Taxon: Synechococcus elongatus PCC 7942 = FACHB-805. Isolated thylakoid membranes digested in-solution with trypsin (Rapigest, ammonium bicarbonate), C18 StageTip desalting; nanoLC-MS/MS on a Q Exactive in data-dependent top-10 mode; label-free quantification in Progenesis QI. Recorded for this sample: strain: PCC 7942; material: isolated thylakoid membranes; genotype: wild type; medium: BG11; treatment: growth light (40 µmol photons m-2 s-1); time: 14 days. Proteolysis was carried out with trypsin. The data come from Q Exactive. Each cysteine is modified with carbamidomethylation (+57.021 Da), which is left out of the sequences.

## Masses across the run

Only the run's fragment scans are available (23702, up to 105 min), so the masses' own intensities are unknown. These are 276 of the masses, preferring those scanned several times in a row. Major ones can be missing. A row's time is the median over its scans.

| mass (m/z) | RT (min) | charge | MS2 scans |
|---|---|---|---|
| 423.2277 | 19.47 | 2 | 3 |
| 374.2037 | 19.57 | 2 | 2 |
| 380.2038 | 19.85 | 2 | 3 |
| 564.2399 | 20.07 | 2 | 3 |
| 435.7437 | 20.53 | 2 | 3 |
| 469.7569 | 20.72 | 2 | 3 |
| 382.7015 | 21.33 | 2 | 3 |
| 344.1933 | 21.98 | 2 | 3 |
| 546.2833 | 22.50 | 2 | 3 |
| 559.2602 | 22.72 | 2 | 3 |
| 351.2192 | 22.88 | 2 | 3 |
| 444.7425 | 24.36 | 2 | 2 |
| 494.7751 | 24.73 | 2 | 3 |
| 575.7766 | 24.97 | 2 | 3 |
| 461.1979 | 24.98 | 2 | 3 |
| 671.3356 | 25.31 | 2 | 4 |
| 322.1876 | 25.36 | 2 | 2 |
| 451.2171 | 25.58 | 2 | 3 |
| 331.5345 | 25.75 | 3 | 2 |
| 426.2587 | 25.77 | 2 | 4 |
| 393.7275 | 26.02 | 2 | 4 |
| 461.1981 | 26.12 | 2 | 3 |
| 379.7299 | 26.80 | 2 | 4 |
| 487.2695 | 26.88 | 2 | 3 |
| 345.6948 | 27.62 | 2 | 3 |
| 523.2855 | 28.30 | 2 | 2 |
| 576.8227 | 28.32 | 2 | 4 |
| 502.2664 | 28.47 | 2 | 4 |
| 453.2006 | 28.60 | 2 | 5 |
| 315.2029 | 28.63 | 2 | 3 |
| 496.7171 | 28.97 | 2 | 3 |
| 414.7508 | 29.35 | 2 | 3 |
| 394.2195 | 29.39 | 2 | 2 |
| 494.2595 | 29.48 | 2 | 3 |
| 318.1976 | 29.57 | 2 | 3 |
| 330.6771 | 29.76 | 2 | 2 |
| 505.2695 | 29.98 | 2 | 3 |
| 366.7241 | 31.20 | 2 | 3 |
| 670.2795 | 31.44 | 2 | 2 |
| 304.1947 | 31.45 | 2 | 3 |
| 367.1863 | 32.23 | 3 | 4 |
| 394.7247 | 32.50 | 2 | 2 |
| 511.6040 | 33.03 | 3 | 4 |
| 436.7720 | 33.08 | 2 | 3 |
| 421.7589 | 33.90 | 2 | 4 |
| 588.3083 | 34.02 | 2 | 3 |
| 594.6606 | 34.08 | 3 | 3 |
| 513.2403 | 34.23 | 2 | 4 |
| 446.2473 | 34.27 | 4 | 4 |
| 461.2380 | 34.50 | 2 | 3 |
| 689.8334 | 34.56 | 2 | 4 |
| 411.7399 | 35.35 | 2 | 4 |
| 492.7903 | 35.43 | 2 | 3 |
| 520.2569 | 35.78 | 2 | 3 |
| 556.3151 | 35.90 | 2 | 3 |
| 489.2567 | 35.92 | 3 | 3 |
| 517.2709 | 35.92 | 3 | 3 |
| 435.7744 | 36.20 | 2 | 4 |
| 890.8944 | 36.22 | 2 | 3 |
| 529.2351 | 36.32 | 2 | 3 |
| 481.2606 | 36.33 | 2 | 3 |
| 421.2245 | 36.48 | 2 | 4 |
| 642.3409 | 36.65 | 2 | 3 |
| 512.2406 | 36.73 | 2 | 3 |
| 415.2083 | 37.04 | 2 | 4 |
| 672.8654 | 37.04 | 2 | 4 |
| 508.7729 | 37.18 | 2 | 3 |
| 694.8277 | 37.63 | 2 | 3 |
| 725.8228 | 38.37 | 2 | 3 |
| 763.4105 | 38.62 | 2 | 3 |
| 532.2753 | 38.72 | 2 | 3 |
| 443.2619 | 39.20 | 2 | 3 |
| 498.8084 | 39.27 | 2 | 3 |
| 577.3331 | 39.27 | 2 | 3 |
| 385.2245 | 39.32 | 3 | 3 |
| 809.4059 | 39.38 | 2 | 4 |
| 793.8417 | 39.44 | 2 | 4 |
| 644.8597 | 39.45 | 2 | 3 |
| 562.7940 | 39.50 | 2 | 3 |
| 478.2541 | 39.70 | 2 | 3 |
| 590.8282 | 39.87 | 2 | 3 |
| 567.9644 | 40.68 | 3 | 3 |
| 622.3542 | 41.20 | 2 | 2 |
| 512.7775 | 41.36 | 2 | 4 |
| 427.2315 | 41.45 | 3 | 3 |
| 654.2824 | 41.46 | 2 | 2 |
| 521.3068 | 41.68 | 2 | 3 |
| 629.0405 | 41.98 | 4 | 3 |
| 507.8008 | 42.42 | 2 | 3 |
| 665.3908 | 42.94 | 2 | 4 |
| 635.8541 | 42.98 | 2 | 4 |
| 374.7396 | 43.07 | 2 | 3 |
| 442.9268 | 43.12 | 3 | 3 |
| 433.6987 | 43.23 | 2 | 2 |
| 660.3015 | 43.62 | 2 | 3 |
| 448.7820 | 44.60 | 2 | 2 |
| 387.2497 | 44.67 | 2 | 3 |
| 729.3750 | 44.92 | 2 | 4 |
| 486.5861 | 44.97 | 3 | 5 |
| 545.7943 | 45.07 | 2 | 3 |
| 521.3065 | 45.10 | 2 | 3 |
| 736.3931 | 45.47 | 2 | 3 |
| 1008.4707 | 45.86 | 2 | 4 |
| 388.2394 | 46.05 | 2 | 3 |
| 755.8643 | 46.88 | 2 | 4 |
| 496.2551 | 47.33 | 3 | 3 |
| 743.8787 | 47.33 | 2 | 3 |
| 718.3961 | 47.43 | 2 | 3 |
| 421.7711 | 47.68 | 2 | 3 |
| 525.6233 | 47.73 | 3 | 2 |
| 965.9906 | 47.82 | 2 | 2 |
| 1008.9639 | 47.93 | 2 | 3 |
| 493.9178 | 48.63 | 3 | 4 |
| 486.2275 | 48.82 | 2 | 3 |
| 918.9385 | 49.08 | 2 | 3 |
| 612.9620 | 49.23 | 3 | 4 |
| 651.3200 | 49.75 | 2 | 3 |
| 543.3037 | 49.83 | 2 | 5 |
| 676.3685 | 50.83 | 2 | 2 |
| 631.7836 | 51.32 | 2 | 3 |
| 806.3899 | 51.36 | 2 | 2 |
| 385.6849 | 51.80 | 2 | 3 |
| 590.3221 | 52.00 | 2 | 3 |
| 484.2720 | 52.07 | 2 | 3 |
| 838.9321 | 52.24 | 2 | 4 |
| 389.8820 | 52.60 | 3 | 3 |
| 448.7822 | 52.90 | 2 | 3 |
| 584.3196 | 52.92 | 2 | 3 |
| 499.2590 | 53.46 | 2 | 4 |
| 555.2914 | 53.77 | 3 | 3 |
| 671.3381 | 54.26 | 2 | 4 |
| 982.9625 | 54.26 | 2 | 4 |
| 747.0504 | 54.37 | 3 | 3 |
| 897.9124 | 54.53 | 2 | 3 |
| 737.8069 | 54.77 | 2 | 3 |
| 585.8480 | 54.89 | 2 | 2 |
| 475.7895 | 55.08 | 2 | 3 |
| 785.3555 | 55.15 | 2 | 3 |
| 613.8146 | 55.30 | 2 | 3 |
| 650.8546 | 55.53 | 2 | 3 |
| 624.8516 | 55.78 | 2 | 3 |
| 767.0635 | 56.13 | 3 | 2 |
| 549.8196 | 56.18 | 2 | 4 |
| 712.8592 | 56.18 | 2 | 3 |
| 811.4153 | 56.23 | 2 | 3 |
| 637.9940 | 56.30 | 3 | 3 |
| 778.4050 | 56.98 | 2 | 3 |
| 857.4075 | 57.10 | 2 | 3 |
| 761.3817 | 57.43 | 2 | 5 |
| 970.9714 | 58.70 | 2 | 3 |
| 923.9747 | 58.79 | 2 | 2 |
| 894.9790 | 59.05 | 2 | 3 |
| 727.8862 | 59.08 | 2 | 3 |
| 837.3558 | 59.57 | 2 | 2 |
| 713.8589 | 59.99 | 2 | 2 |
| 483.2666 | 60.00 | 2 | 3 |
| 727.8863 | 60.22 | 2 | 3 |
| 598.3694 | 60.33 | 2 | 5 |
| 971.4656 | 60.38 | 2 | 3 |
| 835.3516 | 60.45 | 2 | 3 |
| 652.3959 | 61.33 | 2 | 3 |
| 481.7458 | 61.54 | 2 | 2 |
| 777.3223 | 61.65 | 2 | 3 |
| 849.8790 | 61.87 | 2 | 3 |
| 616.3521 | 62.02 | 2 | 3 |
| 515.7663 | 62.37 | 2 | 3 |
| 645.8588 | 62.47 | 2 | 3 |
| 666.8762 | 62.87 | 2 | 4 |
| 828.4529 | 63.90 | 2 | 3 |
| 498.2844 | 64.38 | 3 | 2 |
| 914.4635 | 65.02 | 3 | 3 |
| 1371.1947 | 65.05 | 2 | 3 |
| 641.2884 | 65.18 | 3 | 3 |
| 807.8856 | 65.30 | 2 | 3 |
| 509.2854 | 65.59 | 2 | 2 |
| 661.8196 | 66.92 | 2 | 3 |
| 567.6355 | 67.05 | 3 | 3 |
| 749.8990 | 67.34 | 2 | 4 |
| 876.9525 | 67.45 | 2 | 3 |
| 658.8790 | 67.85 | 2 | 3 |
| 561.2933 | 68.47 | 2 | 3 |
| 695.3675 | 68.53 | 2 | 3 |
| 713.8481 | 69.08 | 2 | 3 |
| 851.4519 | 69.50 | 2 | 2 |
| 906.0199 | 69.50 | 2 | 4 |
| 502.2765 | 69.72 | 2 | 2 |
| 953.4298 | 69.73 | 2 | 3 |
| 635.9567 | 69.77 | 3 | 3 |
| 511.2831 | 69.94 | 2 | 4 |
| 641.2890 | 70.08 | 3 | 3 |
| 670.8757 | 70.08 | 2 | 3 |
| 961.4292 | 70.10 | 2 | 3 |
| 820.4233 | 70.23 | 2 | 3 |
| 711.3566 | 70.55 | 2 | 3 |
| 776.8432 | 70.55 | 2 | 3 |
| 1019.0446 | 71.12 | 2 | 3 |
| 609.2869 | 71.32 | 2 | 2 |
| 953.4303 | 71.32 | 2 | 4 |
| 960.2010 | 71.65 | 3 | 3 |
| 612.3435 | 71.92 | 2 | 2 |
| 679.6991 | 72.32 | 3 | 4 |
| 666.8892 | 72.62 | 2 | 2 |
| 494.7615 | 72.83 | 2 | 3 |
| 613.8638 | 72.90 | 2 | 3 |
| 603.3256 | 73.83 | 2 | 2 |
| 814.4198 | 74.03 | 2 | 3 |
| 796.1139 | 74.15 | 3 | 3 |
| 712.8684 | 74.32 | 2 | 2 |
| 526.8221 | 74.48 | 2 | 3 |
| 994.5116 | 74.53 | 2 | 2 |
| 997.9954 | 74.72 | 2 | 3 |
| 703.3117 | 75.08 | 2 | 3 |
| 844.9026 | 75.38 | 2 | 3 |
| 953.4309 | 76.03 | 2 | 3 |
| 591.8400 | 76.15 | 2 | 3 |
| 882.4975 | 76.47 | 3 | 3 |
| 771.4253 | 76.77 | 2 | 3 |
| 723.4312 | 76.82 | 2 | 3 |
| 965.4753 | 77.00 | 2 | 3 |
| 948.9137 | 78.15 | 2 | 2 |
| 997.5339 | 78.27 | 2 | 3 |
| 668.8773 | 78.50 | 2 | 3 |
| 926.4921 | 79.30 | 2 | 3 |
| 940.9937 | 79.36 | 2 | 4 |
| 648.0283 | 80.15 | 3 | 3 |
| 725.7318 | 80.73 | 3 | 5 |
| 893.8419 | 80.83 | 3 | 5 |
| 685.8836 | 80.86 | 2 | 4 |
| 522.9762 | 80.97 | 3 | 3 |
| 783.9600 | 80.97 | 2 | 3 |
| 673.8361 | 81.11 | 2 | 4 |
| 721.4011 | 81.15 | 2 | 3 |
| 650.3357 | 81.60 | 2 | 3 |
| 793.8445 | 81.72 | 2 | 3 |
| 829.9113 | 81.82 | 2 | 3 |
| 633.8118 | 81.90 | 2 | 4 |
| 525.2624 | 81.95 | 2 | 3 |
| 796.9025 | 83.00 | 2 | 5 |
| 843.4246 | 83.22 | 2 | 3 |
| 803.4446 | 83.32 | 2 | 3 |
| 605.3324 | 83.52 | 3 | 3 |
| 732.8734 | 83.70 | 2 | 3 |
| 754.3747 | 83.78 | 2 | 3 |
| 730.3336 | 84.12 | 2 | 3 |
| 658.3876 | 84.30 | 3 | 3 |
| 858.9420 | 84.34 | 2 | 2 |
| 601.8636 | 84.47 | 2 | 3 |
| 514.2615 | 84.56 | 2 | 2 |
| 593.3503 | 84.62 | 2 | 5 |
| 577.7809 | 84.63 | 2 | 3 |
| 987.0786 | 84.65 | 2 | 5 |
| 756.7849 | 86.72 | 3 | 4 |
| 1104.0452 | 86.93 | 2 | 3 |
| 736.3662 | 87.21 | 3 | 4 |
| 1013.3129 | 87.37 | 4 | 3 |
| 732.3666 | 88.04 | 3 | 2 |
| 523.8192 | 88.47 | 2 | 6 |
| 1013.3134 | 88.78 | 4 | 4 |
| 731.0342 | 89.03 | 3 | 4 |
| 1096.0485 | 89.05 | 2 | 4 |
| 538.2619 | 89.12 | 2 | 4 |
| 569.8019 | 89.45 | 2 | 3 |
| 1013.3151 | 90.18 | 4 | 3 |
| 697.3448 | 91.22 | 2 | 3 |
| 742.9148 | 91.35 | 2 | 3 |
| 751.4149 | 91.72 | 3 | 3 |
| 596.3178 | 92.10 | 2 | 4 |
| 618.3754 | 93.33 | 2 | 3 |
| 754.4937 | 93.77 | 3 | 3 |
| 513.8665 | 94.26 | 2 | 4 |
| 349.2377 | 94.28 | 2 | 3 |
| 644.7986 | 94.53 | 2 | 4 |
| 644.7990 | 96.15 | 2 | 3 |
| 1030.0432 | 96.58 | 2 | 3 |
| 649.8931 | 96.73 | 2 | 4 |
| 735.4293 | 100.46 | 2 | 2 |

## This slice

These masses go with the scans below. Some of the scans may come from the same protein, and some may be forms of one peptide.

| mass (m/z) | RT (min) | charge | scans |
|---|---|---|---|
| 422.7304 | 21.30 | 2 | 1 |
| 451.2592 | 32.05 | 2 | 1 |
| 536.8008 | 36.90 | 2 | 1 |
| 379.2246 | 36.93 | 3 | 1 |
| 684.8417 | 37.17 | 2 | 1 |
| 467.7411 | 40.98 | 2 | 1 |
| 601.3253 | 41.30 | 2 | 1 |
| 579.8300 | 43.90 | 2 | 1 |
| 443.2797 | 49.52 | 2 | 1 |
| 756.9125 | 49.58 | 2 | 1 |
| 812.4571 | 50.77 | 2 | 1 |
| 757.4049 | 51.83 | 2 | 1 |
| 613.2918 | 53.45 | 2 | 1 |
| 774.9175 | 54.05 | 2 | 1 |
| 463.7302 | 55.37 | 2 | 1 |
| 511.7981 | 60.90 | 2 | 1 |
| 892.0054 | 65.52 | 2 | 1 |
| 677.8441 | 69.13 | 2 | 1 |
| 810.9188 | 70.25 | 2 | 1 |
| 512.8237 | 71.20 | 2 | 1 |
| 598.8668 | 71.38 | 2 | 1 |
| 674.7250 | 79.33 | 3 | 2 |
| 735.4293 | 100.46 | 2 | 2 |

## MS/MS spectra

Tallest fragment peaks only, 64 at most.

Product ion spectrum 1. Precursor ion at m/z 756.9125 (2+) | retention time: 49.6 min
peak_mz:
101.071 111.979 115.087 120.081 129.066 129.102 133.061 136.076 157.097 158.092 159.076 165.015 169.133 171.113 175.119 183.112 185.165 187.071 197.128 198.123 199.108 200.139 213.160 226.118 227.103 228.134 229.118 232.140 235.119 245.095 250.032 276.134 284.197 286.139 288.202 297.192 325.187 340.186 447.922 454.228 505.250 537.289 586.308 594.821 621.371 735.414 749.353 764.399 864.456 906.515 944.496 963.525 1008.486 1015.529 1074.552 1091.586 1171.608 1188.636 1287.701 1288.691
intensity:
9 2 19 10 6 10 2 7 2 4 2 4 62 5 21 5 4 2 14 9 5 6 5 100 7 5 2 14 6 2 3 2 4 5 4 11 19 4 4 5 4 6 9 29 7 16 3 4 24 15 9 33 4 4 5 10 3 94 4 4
Annotated peaks:
mz,ion
175.119,y1
288.202,y2
621.371,y5
735.414,y6
864.456,y7
963.525,y8
1091.586,y9
1188.636,y10
594.821,y10^2+
1287.701,y11
129.066,b2
226.118,b3
325.187,b4
158.092,y1-NH3
1074.552,y9-NH3
537.289,y9-H2O^2+
1171.608,y10-NH3
586.308,y10-NH3^2+
101.071,a2
198.123,a3
297.192,a4
169.133,int. PV-CO
197.128,int. PV
200.139,int. QV-CO
228.134,int. QV
229.118,int. VE
454.228,int. PQVE
136.076,imm. Y
Call: GAPVPQVENGYLLR (prob. 99%)
Protein: Metallo-beta-lactamase domain-containing protein (Synpcc7942_0805, Q31Q32)

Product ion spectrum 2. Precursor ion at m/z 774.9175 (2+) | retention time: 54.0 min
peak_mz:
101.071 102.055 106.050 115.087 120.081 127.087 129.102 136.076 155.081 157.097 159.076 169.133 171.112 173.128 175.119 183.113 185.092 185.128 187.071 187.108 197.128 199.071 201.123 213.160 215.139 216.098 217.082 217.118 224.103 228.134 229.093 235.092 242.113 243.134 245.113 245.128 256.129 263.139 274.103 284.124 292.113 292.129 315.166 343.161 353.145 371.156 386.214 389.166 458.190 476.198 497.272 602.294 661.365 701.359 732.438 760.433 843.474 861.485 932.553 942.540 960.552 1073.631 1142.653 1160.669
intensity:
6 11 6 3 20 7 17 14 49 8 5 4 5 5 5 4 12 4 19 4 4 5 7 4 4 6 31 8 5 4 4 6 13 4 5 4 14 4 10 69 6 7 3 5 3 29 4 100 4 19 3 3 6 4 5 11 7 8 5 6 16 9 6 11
Annotated peaks:
mz,ion
106.050,y1
235.092,y2
292.113,y3
389.166,y4
476.198,y5
661.365,b6
760.433,b7
861.485,b8
960.552,b9
1073.631,b10
1160.669,b11
217.082,y2-H2O
274.103,y3-H2O
371.156,y4-H2O
458.190,y5-H2O
843.474,b8-H2O
942.540,b9-H2O
1142.653,b11-H2O
732.438,a7
932.553,a9
127.087,int. PG-CO
155.081,int. PG
157.097,int. SP-CO
159.076,int. GE-CO
171.112,int. LG
173.128,int. VT-CO
183.113,int. VT-H2O
185.092,int. SP
187.071,int. GE
201.123,int. VT
213.160,int. VL
216.098,int. SQ
224.103,int. SPG-H2O
228.134,int. QV
242.113,int. SPG
284.124,int. PGE
292.129,int. GFS
315.166,int. SQV
101.071,imm. Q
102.055,imm. E
120.081,imm. F
Call: KLGFSQVTVLSPGES (prob. 99%)
Protein: Metallo-beta-lactamase domain-containing protein (Synpcc7942_0805, Q31Q32)

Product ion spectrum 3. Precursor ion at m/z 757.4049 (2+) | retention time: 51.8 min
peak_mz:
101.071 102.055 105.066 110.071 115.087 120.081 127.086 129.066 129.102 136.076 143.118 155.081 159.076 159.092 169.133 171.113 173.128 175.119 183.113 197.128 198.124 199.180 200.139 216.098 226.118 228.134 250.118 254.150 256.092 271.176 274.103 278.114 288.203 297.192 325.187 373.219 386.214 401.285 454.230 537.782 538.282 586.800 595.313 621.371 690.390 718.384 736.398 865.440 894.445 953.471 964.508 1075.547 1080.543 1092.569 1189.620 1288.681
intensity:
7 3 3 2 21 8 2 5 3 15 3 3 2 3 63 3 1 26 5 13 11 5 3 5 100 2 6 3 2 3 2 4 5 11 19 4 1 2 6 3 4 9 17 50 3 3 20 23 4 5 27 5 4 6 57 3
Against scan 1, the neutral mass is about 0.98 Da heavier. Shared peaks include scan 1's b2, b3, b4, y1, y2 and y5. Shifted by that mass: that scan's y6 to 736.398, y7 to 865.440, y8 to 964.508, y9 to 1092.569, y10 to 1189.620.
Annotated peaks:
mz,ion
175.119,y1
288.203,y2
401.285,y3
621.371,y5
736.398,y6
865.440,y7
964.508,y8
1092.569,y9
1189.620,y10
595.313,y10^2+
1288.681,y11
129.066,b2
226.118,b3
325.187,b4
271.176,y2-NH3
1075.547,y9-NH3
537.782,y9-H2O^2+
586.800,y10-NH3^2+
101.071,a2
198.124,a3
297.192,a4
169.133,int. PV-CO
197.128,int. PV
200.139,int. QV-CO
228.134,int. QV
454.230,int. PQVE
102.055,imm. E
136.076,imm. Y
538.282,y9-H2O^2+ isotope
Call: GAPVPQVEN[Deamidated]GYLLR (prob. 99%)
Protein: Metallo-beta-lactamase domain-containing protein (Synpcc7942_0805, Q31Q32)

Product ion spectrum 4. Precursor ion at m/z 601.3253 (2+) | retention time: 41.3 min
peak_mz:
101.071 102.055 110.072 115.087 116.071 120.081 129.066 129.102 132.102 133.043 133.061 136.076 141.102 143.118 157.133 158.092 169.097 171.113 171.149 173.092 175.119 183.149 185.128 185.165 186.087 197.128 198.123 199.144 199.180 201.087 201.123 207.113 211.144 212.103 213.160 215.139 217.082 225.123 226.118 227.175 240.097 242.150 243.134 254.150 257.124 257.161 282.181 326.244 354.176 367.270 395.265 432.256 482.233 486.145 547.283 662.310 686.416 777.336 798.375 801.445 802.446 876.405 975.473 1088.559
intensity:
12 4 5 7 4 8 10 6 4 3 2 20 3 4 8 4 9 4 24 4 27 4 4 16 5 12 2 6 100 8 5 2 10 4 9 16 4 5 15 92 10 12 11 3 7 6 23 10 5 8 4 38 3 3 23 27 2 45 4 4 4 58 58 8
Annotated peaks:
mz,ion
175.119,y1
432.256,y4
547.283,y5
662.310,y6
777.336,y7
876.405,y8
975.473,y9
1088.559,y10
227.175,b2
326.244,b3
158.092,y1-NH3
257.161,y2-NH3
199.180,a2
143.118,int. AV-CO
171.113,int. AV
171.149,int. VV-CO
185.165,int. LV-CO
199.144,int. VV
213.160,int. LV
Call: ILVVDDDSAVR (prob. 99%)
Protein: Two component transcriptional regulator, winged helix family (Synpcc7942_0556, Q31QT1)

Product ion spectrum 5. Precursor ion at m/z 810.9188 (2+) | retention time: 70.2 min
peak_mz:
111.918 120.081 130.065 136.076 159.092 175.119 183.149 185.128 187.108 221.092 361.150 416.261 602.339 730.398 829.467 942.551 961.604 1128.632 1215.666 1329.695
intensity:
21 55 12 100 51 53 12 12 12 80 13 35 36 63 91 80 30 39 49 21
Annotated peaks:
mz,ion
175.119,y1
416.261,y4
602.339,y5
730.398,y6
829.467,y7
942.551,y8
1128.632,y9
1215.666,y10
1329.695,y11
221.092,b2
136.076,imm. Y
159.092,imm. W
Call: YGANSWLVQWAGLR (prob. 99%)
Protein: Metallo-beta-lactamase domain-containing protein (Synpcc7942_0805, Q31Q32)

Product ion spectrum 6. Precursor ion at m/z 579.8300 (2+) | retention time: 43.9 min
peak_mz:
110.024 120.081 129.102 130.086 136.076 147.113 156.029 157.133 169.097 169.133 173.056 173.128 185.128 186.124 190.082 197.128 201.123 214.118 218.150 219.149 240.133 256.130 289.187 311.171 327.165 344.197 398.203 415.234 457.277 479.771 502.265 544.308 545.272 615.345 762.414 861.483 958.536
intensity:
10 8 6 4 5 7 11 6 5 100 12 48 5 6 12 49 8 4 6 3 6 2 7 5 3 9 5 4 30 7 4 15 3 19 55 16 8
Annotated peaks:
mz,ion
147.113,y1
218.150,y2
289.187,y3
457.277,y5
762.414,y8
861.483,y9
958.536,y10
479.771,y10^2+
201.123,b2
544.308,b5
615.345,b6
129.102,y1-H2O
130.086,y1-NH3
173.128,a2
169.097,int. PA
169.133,int. PV-CO
197.128,int. PV
214.118,int. AAA
240.133,int. PAA
256.130,int. ASP
311.171,int. PAAA
327.165,int. ASPA
344.197,int. PVF
415.234,int. PVFA
502.265,int. PVFAS
120.081,imm. F
Call: SIPVFASPAAAK (prob. 99%)
Protein: Metallo-beta-lactamase domain-containing protein (Synpcc7942_0805, Q31Q32)

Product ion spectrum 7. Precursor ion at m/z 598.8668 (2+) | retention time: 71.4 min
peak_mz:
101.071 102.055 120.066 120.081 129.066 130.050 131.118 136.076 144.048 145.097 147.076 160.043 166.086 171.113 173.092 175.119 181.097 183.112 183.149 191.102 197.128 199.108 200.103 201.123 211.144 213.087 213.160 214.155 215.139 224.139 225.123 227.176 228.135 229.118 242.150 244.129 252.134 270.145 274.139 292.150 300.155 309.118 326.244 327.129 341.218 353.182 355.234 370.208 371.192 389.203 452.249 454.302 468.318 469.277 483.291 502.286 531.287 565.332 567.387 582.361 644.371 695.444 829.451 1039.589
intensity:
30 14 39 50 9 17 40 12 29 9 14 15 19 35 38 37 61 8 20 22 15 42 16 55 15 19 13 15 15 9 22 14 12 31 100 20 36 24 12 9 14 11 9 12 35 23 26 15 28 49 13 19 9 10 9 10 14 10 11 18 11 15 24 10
Annotated peaks:
mz,ion
120.066,y1
191.102,y2
292.150,y3
389.203,y4
502.286,y5
242.150,b2
355.234,b3
483.291,b4
582.361,b5
695.444,b6
102.055,y1-H2O
173.092,y2-H2O
274.139,y3-H2O
371.192,y4-H2O
224.139,b2-H2O
225.123,b2-NH3
565.332,b5-NH3
214.155,a2
252.134,int. PTA-H2O
270.145,int. PTA
326.244,int. VLL
341.218,int. LQV
370.208,int. QLQ
454.302,int. LQVL
469.277,int. QLQV
101.071,imm. Q
Call: LQLQVLLPTAT (prob. 99%)
Protein: Metallo-beta-lactamase domain-containing protein (Synpcc7942_0805, Q31Q32)

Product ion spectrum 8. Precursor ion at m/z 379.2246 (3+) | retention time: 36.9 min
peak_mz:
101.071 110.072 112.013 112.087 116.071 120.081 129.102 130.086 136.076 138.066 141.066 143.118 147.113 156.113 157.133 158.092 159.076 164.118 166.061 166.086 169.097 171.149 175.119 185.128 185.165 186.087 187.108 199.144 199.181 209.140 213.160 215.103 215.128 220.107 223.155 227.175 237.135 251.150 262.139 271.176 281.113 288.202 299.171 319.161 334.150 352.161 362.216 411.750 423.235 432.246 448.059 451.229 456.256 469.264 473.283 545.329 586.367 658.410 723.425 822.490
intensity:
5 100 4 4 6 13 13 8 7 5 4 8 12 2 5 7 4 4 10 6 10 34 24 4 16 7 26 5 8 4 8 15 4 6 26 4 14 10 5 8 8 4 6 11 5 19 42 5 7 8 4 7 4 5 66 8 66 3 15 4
Annotated peaks:
mz,ion
175.119,y1
288.202,y2
473.283,y4
586.367,y5
723.425,y6
362.216,y6^2+
822.490,y7
411.750,y7^2+
469.264,y8^2+
199.144,b2
158.092,y1-NH3
271.176,y2-NH3
456.256,y4-NH3
171.149,a2
186.087,int. GQ
187.108,int. VD-CO
209.140,int. VH-CO
215.103,int. VD
223.155,int. HI-CO
237.135,int. VH
251.150,int. HI
299.171,int. IGQ
352.161,int. DVH
451.229,int. VDVH
101.071,imm. Q
110.072,imm. H
112.087,imm. R-NH3
Call: VVDVHIGQIR (prob. 99%)
Protein: Two component transcriptional regulator, winged helix family (Synpcc7942_0556, Q31QT1)

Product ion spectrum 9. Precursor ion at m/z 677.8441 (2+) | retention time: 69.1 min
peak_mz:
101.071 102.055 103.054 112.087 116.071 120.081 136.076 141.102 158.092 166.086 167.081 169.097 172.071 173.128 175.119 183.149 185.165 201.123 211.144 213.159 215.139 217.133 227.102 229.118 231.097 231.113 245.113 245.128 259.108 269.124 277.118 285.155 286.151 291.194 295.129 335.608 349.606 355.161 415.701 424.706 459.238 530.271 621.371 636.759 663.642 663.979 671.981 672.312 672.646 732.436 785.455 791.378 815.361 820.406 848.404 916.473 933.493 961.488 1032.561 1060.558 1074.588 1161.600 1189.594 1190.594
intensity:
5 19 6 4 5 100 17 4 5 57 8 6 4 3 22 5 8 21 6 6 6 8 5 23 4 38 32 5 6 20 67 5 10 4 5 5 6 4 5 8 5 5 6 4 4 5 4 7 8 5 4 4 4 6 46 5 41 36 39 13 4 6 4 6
Annotated peaks:
mz,ion
166.086,y1
295.129,y2
286.151,b2
530.271,b4
791.378,b6
848.404,b7
424.706,b7^2+
961.488,b8
1060.558,b9
1189.594,b10
277.118,y2-H2O
269.124,b2-NH3
415.701,b7-H2O^2+
102.055,a1
820.406,a7
933.493,a8
1032.561,a9
1161.600,a10
172.071,int. NG
185.165,int. LV-CO
201.123,int. VE-CO
213.159,int. LV
217.133,int. PF-CO
229.118,int. VE
245.128,int. PF
285.155,int. NGL
112.087,imm. R-NH3
120.081,imm. F
1190.594,b10 isotope
Call: ERPFFNGLVEF (prob. 99%)
Protein: Nucleoside diphosphate kinase (ndk, P50590)

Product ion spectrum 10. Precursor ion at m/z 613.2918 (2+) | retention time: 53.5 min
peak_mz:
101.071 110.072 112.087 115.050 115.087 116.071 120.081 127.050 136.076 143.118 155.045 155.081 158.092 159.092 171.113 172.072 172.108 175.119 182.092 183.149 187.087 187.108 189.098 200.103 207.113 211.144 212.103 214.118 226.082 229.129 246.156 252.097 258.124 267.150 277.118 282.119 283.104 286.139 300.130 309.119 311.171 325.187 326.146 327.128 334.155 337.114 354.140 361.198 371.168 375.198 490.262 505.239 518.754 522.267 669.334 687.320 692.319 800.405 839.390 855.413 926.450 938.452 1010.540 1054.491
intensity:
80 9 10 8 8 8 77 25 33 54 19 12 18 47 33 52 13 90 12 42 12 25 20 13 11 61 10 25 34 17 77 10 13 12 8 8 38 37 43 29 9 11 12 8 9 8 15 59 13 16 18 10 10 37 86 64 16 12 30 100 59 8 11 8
Annotated peaks:
mz,ion
175.119,y1
246.156,y2
375.198,y3
522.267,y4
669.334,y5
855.413,y6
926.450,y7
172.072,b2
300.130,b3
371.168,b4
158.092,y1-NH3
229.129,y2-NH3
505.239,y4-NH3
518.754,y8-H2O^2+
155.045,b2-NH3
282.119,b3-H2O
283.104,b3-NH3
354.140,b4-NH3
172.108,int. QA-CO
200.103,int. QA
258.124,int. AW
277.118,int. FE
334.155,int. WF
101.071,imm. Q
112.087,imm. R-NH3
120.081,imm. F
159.092,imm. W
Call: GNQAWFFEAR (prob. 99%)
Protein: Metallo-beta-lactamase domain-containing protein (Synpcc7942_0805, Q31Q32)

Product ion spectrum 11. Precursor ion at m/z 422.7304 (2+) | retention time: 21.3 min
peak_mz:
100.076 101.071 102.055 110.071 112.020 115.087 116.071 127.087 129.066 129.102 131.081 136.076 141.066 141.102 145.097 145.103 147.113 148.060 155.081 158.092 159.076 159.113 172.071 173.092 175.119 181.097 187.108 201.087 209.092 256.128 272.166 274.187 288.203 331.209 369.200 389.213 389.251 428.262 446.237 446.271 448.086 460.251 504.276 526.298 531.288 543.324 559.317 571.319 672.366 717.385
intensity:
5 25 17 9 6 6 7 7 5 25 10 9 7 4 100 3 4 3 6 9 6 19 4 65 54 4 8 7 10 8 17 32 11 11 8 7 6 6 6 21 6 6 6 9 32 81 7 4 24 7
Annotated peaks:
mz,ion
175.119,y1
288.203,y2
389.251,y3
446.271,y4
543.324,y5
272.166,y5^2+
672.366,y6
173.092,b2
158.092,y1-NH3
428.262,y4-H2O
526.298,y5-NH3
155.081,b2-H2O
145.097,a2
131.081,int. GT-CO
141.066,int. GT-H2O
159.076,int. GT
201.087,int. AE
256.128,int. PGT
102.055,imm. E
Call: TAEPGTIR (prob. 99%)
Protein: Nucleoside diphosphate kinase (ndk, P50590)

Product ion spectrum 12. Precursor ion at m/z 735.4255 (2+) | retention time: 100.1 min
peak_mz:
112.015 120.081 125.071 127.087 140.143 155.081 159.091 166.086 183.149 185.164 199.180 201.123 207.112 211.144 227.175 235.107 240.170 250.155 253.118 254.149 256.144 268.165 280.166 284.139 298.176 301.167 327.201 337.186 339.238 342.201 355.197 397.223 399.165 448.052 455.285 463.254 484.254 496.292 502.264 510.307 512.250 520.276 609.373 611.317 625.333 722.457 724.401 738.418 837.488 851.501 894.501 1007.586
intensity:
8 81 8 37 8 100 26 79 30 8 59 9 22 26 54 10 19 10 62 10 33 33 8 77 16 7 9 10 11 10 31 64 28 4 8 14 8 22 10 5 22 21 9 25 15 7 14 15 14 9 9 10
Annotated peaks:
mz,ion
166.086,y1
253.118,y2
463.254,y4
520.276,y5
227.175,b2
455.285,b4
738.418,b6
851.501,b7
1007.586,b9
235.107,y2-H2O
502.264,y5-H2O
199.180,a2
254.149,int. VGP
268.165,int. GPL
280.166,int. PLS-H2O
298.176,int. PLS
342.201,int. LID
355.197,int. GPLS
397.223,int. PWL
399.165,int. DPW
496.292,int. PWLV
512.250,int. IDPW
120.081,imm. F
159.091,imm. W
Call: LLIDPWLVGPLSF (prob. 99%)
Protein: Metallo-beta-lactamase domain-containing protein (Synpcc7942_0805, Q31Q32)

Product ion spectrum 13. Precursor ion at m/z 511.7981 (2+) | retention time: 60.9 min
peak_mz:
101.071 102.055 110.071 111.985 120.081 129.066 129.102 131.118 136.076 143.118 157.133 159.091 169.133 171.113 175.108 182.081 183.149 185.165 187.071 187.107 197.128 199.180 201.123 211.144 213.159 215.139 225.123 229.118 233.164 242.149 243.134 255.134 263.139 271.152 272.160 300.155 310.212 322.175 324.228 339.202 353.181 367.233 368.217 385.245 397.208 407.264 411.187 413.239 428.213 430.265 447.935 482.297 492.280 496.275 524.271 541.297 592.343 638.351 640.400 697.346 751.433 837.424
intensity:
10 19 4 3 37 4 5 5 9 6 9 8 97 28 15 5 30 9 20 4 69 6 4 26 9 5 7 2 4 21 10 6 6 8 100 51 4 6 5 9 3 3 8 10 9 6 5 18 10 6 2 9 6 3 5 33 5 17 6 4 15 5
Annotated peaks:
mz,ion
175.108,y2
272.160,y3
385.245,y4
482.297,y5
171.113,b2
300.155,b3
413.239,b4
541.297,b5
638.351,b6
751.433,b7
367.233,y4-H2O
524.271,b5-NH3
143.118,a2
310.212,int. LPV
339.202,int. LQP
407.264,int. PLPV
428.213,int. GELQ
101.071,imm. Q
102.055,imm. E
Call: LGELQPLPVG (prob. 99%)
Protein: Metallo-beta-lactamase domain-containing protein (Synpcc7942_0805, Q31Q32)

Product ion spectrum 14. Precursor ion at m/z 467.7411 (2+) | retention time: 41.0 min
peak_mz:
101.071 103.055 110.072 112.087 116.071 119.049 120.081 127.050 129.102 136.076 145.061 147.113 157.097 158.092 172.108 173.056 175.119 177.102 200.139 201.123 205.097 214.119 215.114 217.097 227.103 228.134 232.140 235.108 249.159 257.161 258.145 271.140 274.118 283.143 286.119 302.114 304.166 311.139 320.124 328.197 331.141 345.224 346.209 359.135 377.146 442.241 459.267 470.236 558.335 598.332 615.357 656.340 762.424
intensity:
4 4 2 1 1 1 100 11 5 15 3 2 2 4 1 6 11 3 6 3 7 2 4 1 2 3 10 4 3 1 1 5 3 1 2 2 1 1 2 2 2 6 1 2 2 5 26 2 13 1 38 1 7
Annotated peaks:
mz,ion
175.119,y1
232.140,y2
345.224,y3
459.267,y4
558.335,y5
615.357,y6
762.424,y7
173.056,b2
320.124,b3
377.146,b4
158.092,y1-NH3
215.114,y2-NH3
328.197,y3-NH3
442.241,y4-NH3
598.332,y6-NH3
302.114,b3-H2O
359.135,b4-H2O
145.061,a2
129.102,int. GV-CO
157.097,int. GV
177.102,int. FG-CO
200.139,int. NI-CO
205.097,int. FG
214.119,int. VN
228.134,int. NI
271.140,int. GVN
304.166,int. FGV
112.087,imm. R-NH3
120.081,imm. F
Call: GDFGVNIGR (prob. 99%)
Protein: Nucleoside diphosphate kinase (ndk, P50590)

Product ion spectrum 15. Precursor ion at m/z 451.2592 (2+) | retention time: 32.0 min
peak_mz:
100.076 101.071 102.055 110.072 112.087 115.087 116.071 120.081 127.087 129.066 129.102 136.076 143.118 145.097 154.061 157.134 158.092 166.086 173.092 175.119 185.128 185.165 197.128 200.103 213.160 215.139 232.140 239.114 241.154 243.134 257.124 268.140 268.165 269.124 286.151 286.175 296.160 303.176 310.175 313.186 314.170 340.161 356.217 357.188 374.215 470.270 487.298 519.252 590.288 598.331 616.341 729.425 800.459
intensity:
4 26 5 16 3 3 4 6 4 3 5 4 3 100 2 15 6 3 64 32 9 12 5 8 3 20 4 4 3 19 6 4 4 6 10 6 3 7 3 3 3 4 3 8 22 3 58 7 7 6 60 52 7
Annotated peaks:
mz,ion
175.119,y1
303.176,y2
374.215,y3
487.298,y4
616.341,y5
729.425,y6
800.459,y7
173.092,b2
286.175,b3
158.092,y1-NH3
286.151,y2-NH3
357.188,y3-NH3
470.270,y4-NH3
598.331,y5-H2O
268.165,b3-H2O
145.097,a2
157.134,int. AL-CO
185.128,int. AL
200.103,int. AQ
215.139,int. LE-CO
243.134,int. LE
296.160,int. ALE-H2O
313.186,int. LAQ
314.170,int. ALE
356.217,int. LEL
101.071,imm. Q
102.055,imm. E
112.087,imm. R-NH3
Call: TALELAQR (prob. 99%)
Protein: Metallo-beta-lactamase domain-containing protein (Synpcc7942_0805, Q31Q32)

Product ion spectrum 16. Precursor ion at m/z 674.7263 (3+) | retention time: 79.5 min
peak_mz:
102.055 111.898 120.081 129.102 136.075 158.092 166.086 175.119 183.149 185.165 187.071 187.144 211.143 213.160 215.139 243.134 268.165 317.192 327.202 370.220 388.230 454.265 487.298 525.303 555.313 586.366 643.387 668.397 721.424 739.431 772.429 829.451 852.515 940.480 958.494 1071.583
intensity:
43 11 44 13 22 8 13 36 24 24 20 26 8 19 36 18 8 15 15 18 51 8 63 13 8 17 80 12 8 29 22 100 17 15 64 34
Annotated peaks:
mz,ion
175.119,y1
317.192,y3
388.230,y4
487.298,y5
586.366,y6
643.387,y7
772.429,y8
829.451,y9
958.494,y10
1071.583,y11
215.139,b2
668.397,b7
739.431,b8
852.515,b9
158.092,y1-NH3
370.220,y4-H2O
940.480,y10-H2O
721.424,b8-H2O
187.144,a2
183.149,int. PI-CO
185.165,int. IV-CO
187.071,int. EG
211.143,int. PI
213.160,int. IV
243.134,int. LE
268.165,int. GPI
327.202,int. GVVA
102.055,imm. E
Call: ITSGPIVAIVLEGEGVVAAAR (prob. 99%)
Protein: Nucleoside diphosphate kinase (ndk, P50590)

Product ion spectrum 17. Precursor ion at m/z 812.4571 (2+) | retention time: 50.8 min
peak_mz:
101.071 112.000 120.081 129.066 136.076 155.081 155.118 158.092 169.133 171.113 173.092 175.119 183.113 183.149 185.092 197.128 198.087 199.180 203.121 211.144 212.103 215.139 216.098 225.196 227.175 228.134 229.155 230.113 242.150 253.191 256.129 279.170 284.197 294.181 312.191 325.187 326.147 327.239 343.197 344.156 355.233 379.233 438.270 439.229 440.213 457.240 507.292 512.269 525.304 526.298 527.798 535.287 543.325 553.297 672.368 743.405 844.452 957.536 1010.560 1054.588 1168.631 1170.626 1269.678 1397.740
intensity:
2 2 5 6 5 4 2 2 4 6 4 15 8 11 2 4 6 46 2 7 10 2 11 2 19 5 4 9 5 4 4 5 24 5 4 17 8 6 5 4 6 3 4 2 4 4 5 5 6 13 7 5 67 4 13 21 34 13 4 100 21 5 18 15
Compared with scan 11, this peptide measures about 779.45 Da heavier. Recurring here: that scan's y1, y5 and y6.
Annotated peaks:
mz,ion
175.119,y1
543.325,y5
672.368,y6
743.405,y7
844.452,y8
957.536,y9
1054.588,y10
527.798,y10^2+
1168.631,y11
1269.678,y12
1397.740,y14
227.175,b2
284.197,b3
355.233,b4
158.092,y1-NH3
526.298,y5-NH3
438.270,b5-H2O
553.297,b6-NH3
199.180,a2
327.239,a4
101.071,int. GA-CO
129.066,int. GA
155.081,int. PG
171.113,int. IG
173.092,int. AT
183.149,int. PL-CO
197.128,int. LT-H2O
198.087,int. TN-H2O
211.144,int. PL
212.103,int. NP
215.139,int. LT
216.098,int. TN
230.113,int. GAT
242.150,int. IGA
256.129,int. PGT
294.181,int. PLT-H2O
312.191,int. PLT
325.187,int. NPL
343.197,int. IGAT
344.156,int. GATN
512.269,int. PLTAE
Call: LIGATNPLTAEPGTIR (prob. 99%)
Protein: Nucleoside diphosphate kinase (ndk, P50590)

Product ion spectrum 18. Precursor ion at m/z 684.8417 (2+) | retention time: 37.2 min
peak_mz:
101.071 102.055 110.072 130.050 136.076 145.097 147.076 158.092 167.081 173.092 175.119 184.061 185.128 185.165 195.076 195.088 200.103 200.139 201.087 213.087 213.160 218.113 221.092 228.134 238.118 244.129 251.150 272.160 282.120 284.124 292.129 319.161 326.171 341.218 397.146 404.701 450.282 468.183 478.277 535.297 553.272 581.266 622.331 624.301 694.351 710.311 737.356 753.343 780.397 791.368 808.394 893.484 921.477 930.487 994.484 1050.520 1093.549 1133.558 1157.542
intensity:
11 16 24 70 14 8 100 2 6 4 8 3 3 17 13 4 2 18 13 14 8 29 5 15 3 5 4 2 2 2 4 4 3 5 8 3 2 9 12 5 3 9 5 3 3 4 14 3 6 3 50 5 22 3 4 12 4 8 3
Annotated peaks:
mz,ion
147.076,y1
218.113,y2
319.161,y3
228.134,b2
341.218,b3
478.277,b4
535.297,b5
622.331,b6
737.356,b7
808.394,b8
404.701,b8^2+
921.477,b9
1050.520,b10
130.050,y1-NH3
200.103,y2-H2O
201.087,y2-NH3
791.368,b8-NH3
1133.558,b11-H2O
200.139,a2
450.282,a4
780.397,a8
893.484,a9
145.097,int. TA-CO
173.092,int. TA
185.128,int. AI
195.088,int. HG
251.150,int. IH
282.120,int. HGS
397.146,int. HGSD
101.071,imm. Q
102.055,imm. E
110.072,imm. H
Call: NIIHGSDAIETAQ (prob. 99%)
Protein: Nucleoside diphosphate kinase (ndk, P50590)

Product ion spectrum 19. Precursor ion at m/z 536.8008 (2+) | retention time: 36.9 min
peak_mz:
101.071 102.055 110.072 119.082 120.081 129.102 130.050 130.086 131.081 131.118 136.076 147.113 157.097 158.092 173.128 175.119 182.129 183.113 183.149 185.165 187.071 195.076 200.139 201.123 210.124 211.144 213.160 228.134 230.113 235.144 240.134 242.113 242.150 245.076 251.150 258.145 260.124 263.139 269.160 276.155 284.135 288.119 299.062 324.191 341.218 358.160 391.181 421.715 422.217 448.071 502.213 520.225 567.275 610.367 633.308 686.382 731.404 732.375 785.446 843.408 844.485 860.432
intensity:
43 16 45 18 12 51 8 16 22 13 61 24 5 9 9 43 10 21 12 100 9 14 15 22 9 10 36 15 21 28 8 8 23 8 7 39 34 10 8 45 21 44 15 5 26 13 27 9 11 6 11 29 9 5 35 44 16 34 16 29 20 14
Annotated peaks: no ion series assigned
Call: unknown

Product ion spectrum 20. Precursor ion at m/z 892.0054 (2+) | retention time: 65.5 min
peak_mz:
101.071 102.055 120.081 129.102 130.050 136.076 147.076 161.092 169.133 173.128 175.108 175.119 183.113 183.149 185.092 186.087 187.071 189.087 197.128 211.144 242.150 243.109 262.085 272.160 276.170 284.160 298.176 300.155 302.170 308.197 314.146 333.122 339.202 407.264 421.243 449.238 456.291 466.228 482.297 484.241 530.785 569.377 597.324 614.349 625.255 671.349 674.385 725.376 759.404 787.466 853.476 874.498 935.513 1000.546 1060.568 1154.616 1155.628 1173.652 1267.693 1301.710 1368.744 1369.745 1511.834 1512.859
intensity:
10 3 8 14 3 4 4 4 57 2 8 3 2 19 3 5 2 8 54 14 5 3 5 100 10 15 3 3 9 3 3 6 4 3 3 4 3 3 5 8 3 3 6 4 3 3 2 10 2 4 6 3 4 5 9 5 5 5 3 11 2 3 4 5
Against scan 13, the neutral mass is about 760.41 Da heavier. Recurring here: that scan's y2, y3 and y5. Moved by the same mass: scan 13's b3 to 1060.568 (b10 here), b4 to 1173.652 (b11 here), b5 to 1301.710 (b12 here), b7 to 1511.834 (b14 here).
Annotated peaks:
mz,ion
175.108,y2
272.160,y3
482.297,y5
189.087,b2
302.170,b3
449.238,b4
674.385,b6
874.498,b8
1060.568,b10
530.785,b10^2+
1173.652,b11
1301.710,b12
1511.834,b14
284.160,b3-H2O
1155.628,b11-H2O
161.092,a2
421.243,a4
298.176,int. PSL
300.155,int. LGE
308.197,int. PLP
339.202,int. LQP
407.264,int. PLPV
484.241,int. PSLGE
597.324,int. PSLGEL
101.071,imm. Q
102.055,imm. E
120.081,imm. F
Call: TSIFKPSLGELQPLPVG (prob. 98%)
Protein: Metallo-beta-lactamase domain-containing protein (Synpcc7942_0805, Q31Q32)

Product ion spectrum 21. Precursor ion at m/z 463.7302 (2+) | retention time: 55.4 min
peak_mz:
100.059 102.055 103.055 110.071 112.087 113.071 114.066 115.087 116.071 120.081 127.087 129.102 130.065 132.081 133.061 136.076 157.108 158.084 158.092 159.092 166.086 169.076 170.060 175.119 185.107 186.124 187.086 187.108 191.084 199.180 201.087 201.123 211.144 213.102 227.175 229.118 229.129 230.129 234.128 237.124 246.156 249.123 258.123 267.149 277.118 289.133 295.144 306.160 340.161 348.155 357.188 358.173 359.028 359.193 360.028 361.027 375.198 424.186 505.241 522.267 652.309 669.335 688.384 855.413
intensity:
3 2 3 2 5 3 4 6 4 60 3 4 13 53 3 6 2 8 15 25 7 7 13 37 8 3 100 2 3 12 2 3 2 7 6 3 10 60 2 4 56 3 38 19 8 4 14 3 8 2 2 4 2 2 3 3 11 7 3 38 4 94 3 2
Against scan 10, this peptide measures about 299.12 Da lighter. The peaks in common include that scan's y1, y2, y3, y4, y5 and y6.
Annotated peaks:
mz,ion
175.119,y1
246.156,y2
375.198,y3
522.267,y4
669.335,y5
855.413,y6
258.123,b2
157.108,y1-H2O
158.092,y1-NH3
229.129,y2-NH3
357.188,y3-H2O
358.173,y3-NH3
505.241,y4-NH3
652.309,y5-NH3
230.129,a2
201.087,int. EA
249.123,int. FE-CO
267.149,int. FF-CO
277.118,int. FE
295.144,int. FF
348.155,int. FEA
424.186,int. FFE
102.055,imm. E
112.087,imm. R-NH3
120.081,imm. F
159.092,imm. W
Call: AWFFEAR (prob. 99%)
Protein: Metallo-beta-lactamase domain-containing protein (Synpcc7942_0805, Q31Q32)

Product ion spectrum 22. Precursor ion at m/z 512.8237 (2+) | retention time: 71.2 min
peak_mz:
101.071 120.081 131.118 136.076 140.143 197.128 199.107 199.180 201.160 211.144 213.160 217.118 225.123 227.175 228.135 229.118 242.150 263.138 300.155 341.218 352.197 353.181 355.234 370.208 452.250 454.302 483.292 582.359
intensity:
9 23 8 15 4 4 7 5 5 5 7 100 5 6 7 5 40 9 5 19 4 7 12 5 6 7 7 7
Relative to scan 7, the neutral mass is about 172.09 Da lighter. The peaks in common include that scan's b2, b3, b4 and b5. Shifted by that mass: scan 7's y4 to 217.118 (y2 here).
Annotated peaks:
mz,ion
217.118,y2
242.150,b2
355.234,b3
483.292,b4
582.359,b5
199.107,y2-H2O
225.123,b2-NH3
199.180,int. LL-CO
211.144,int. LP
213.160,int. VL
227.175,int. LL
228.135,int. QV
341.218,int. LQV
370.208,int. QLQ
454.302,int. LQVL
101.071,imm. Q
Call: LQLQVLLPT (prob. 99%)
Protein: Metallo-beta-lactamase domain-containing protein (Synpcc7942_0805, Q31Q32)

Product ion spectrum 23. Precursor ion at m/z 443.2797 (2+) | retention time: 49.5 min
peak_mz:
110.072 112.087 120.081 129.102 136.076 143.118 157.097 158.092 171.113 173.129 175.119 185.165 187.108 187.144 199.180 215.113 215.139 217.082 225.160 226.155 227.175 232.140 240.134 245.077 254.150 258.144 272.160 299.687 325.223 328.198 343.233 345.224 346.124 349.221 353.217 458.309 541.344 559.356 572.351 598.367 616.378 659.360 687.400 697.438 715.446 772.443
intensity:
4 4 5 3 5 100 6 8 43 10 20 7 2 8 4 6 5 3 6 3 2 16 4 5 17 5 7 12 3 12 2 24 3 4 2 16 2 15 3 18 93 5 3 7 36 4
Annotated peaks:
mz,ion
175.119,y1
232.140,y2
345.224,y3
458.309,y4
559.356,y5
616.378,y6
715.446,y7
171.113,b2
158.092,y1-NH3
215.113,y2-NH3
328.198,y3-NH3
598.367,y6-H2O
299.687,y6-H2O^2+
697.438,y7-H2O
349.221,y7-H2O^2+
143.118,a2
129.102,int. VG-CO
157.097,int. VG
187.144,int. TI-CO
199.180,int. II-CO
215.139,int. TI
227.175,int. II
240.134,int. VGT-H2O
254.150,int. GTI-H2O
258.144,int. VGT
272.160,int. GTI
112.087,imm. R-NH3
Call: GLVGTIIGR (prob. 99%)
Protein: Nucleoside diphosphate kinase (ndk, P50590)

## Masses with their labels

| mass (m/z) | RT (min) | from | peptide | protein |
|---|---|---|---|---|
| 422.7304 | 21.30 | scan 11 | TAEPGTIR | ndk |
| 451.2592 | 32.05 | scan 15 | TALELAQR | Metallo-beta-lactamase domain-containing protein (Q31Q32) |
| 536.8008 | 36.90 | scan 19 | unknown | - |
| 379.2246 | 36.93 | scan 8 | VVDVHIGQIR | Two component transcriptional regulator, winged helix family (Q31QT1) |
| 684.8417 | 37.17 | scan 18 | NIIHGSDAIETAQ | ndk |
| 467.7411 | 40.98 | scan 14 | GDFGVNIGR | ndk |
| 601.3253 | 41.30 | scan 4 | ILVVDDDSAVR | Two component transcriptional regulator, winged helix family (Q31QT1) |
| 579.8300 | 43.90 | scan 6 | SIPVFASPAAAK | Metallo-beta-lactamase domain-containing protein (Q31Q32) |
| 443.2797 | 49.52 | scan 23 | GLVGTIIGR | ndk |
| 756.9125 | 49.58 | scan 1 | GAPVPQVENGYLLR | Metallo-beta-lactamase domain-containing protein (Q31Q32) |
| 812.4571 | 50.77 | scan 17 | LIGATNPLTAEPGTIR | ndk |
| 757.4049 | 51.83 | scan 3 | GAPVPQVEN[Deamidated]GYLLR | Metallo-beta-lactamase domain-containing protein (Q31Q32) |
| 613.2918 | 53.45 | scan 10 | GNQAWFFEAR | Metallo-beta-lactamase domain-containing protein (Q31Q32) |
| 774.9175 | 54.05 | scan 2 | KLGFSQVTVLSPGES | Metallo-beta-lactamase domain-containing protein (Q31Q32) |
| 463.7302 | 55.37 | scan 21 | AWFFEAR | Metallo-beta-lactamase domain-containing protein (Q31Q32) |
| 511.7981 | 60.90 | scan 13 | LGELQPLPVG | Metallo-beta-lactamase domain-containing protein (Q31Q32) |
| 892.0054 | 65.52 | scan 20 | TSIFKPSLGELQPLPVG | Metallo-beta-lactamase domain-containing protein (Q31Q32) |
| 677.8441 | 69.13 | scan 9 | ERPFFNGLVEF | ndk |
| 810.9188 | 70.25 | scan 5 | YGANSWLVQWAGLR | Metallo-beta-lactamase domain-containing protein (Q31Q32) |
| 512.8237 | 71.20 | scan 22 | LQLQVLLPT | Metallo-beta-lactamase domain-containing protein (Q31Q32) |
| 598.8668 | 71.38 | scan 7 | LQLQVLLPTAT | Metallo-beta-lactamase domain-containing protein (Q31Q32) |
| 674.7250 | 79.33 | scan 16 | ITSGPIVAIVLEGEGVVAAAR | ndk |
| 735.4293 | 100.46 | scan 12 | LLIDPWLVGPLSF | Metallo-beta-lactamase domain-containing protein (Q31Q32) |

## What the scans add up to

- Scans 1, 2, 3, 5, 6, 7, 10, 12, 13, 15, 20, 21 and 22: 12 peptides of Metallo-beta-lactamase domain-containing protein (Synpcc7942_0805, Q31Q32). These scans cover residues 6-42, 77-88, 92-106, 119-132, 180-198 and 232-248 of its 248 residues.
- Scans 4 and 8: 2 peptides of Two component transcriptional regulator, winged helix family (Synpcc7942_0556, Q31QT1). These scans cover residues 6-16 and 194-203 of its 237 residues.
- Scans 9, 11, 14, 16, 17, 18 and 23: 7 peptides of Nucleoside diphosphate kinase (ndk, P50590). These scans cover residues 16-24, 54-85 and 87-124 of its 149 residues.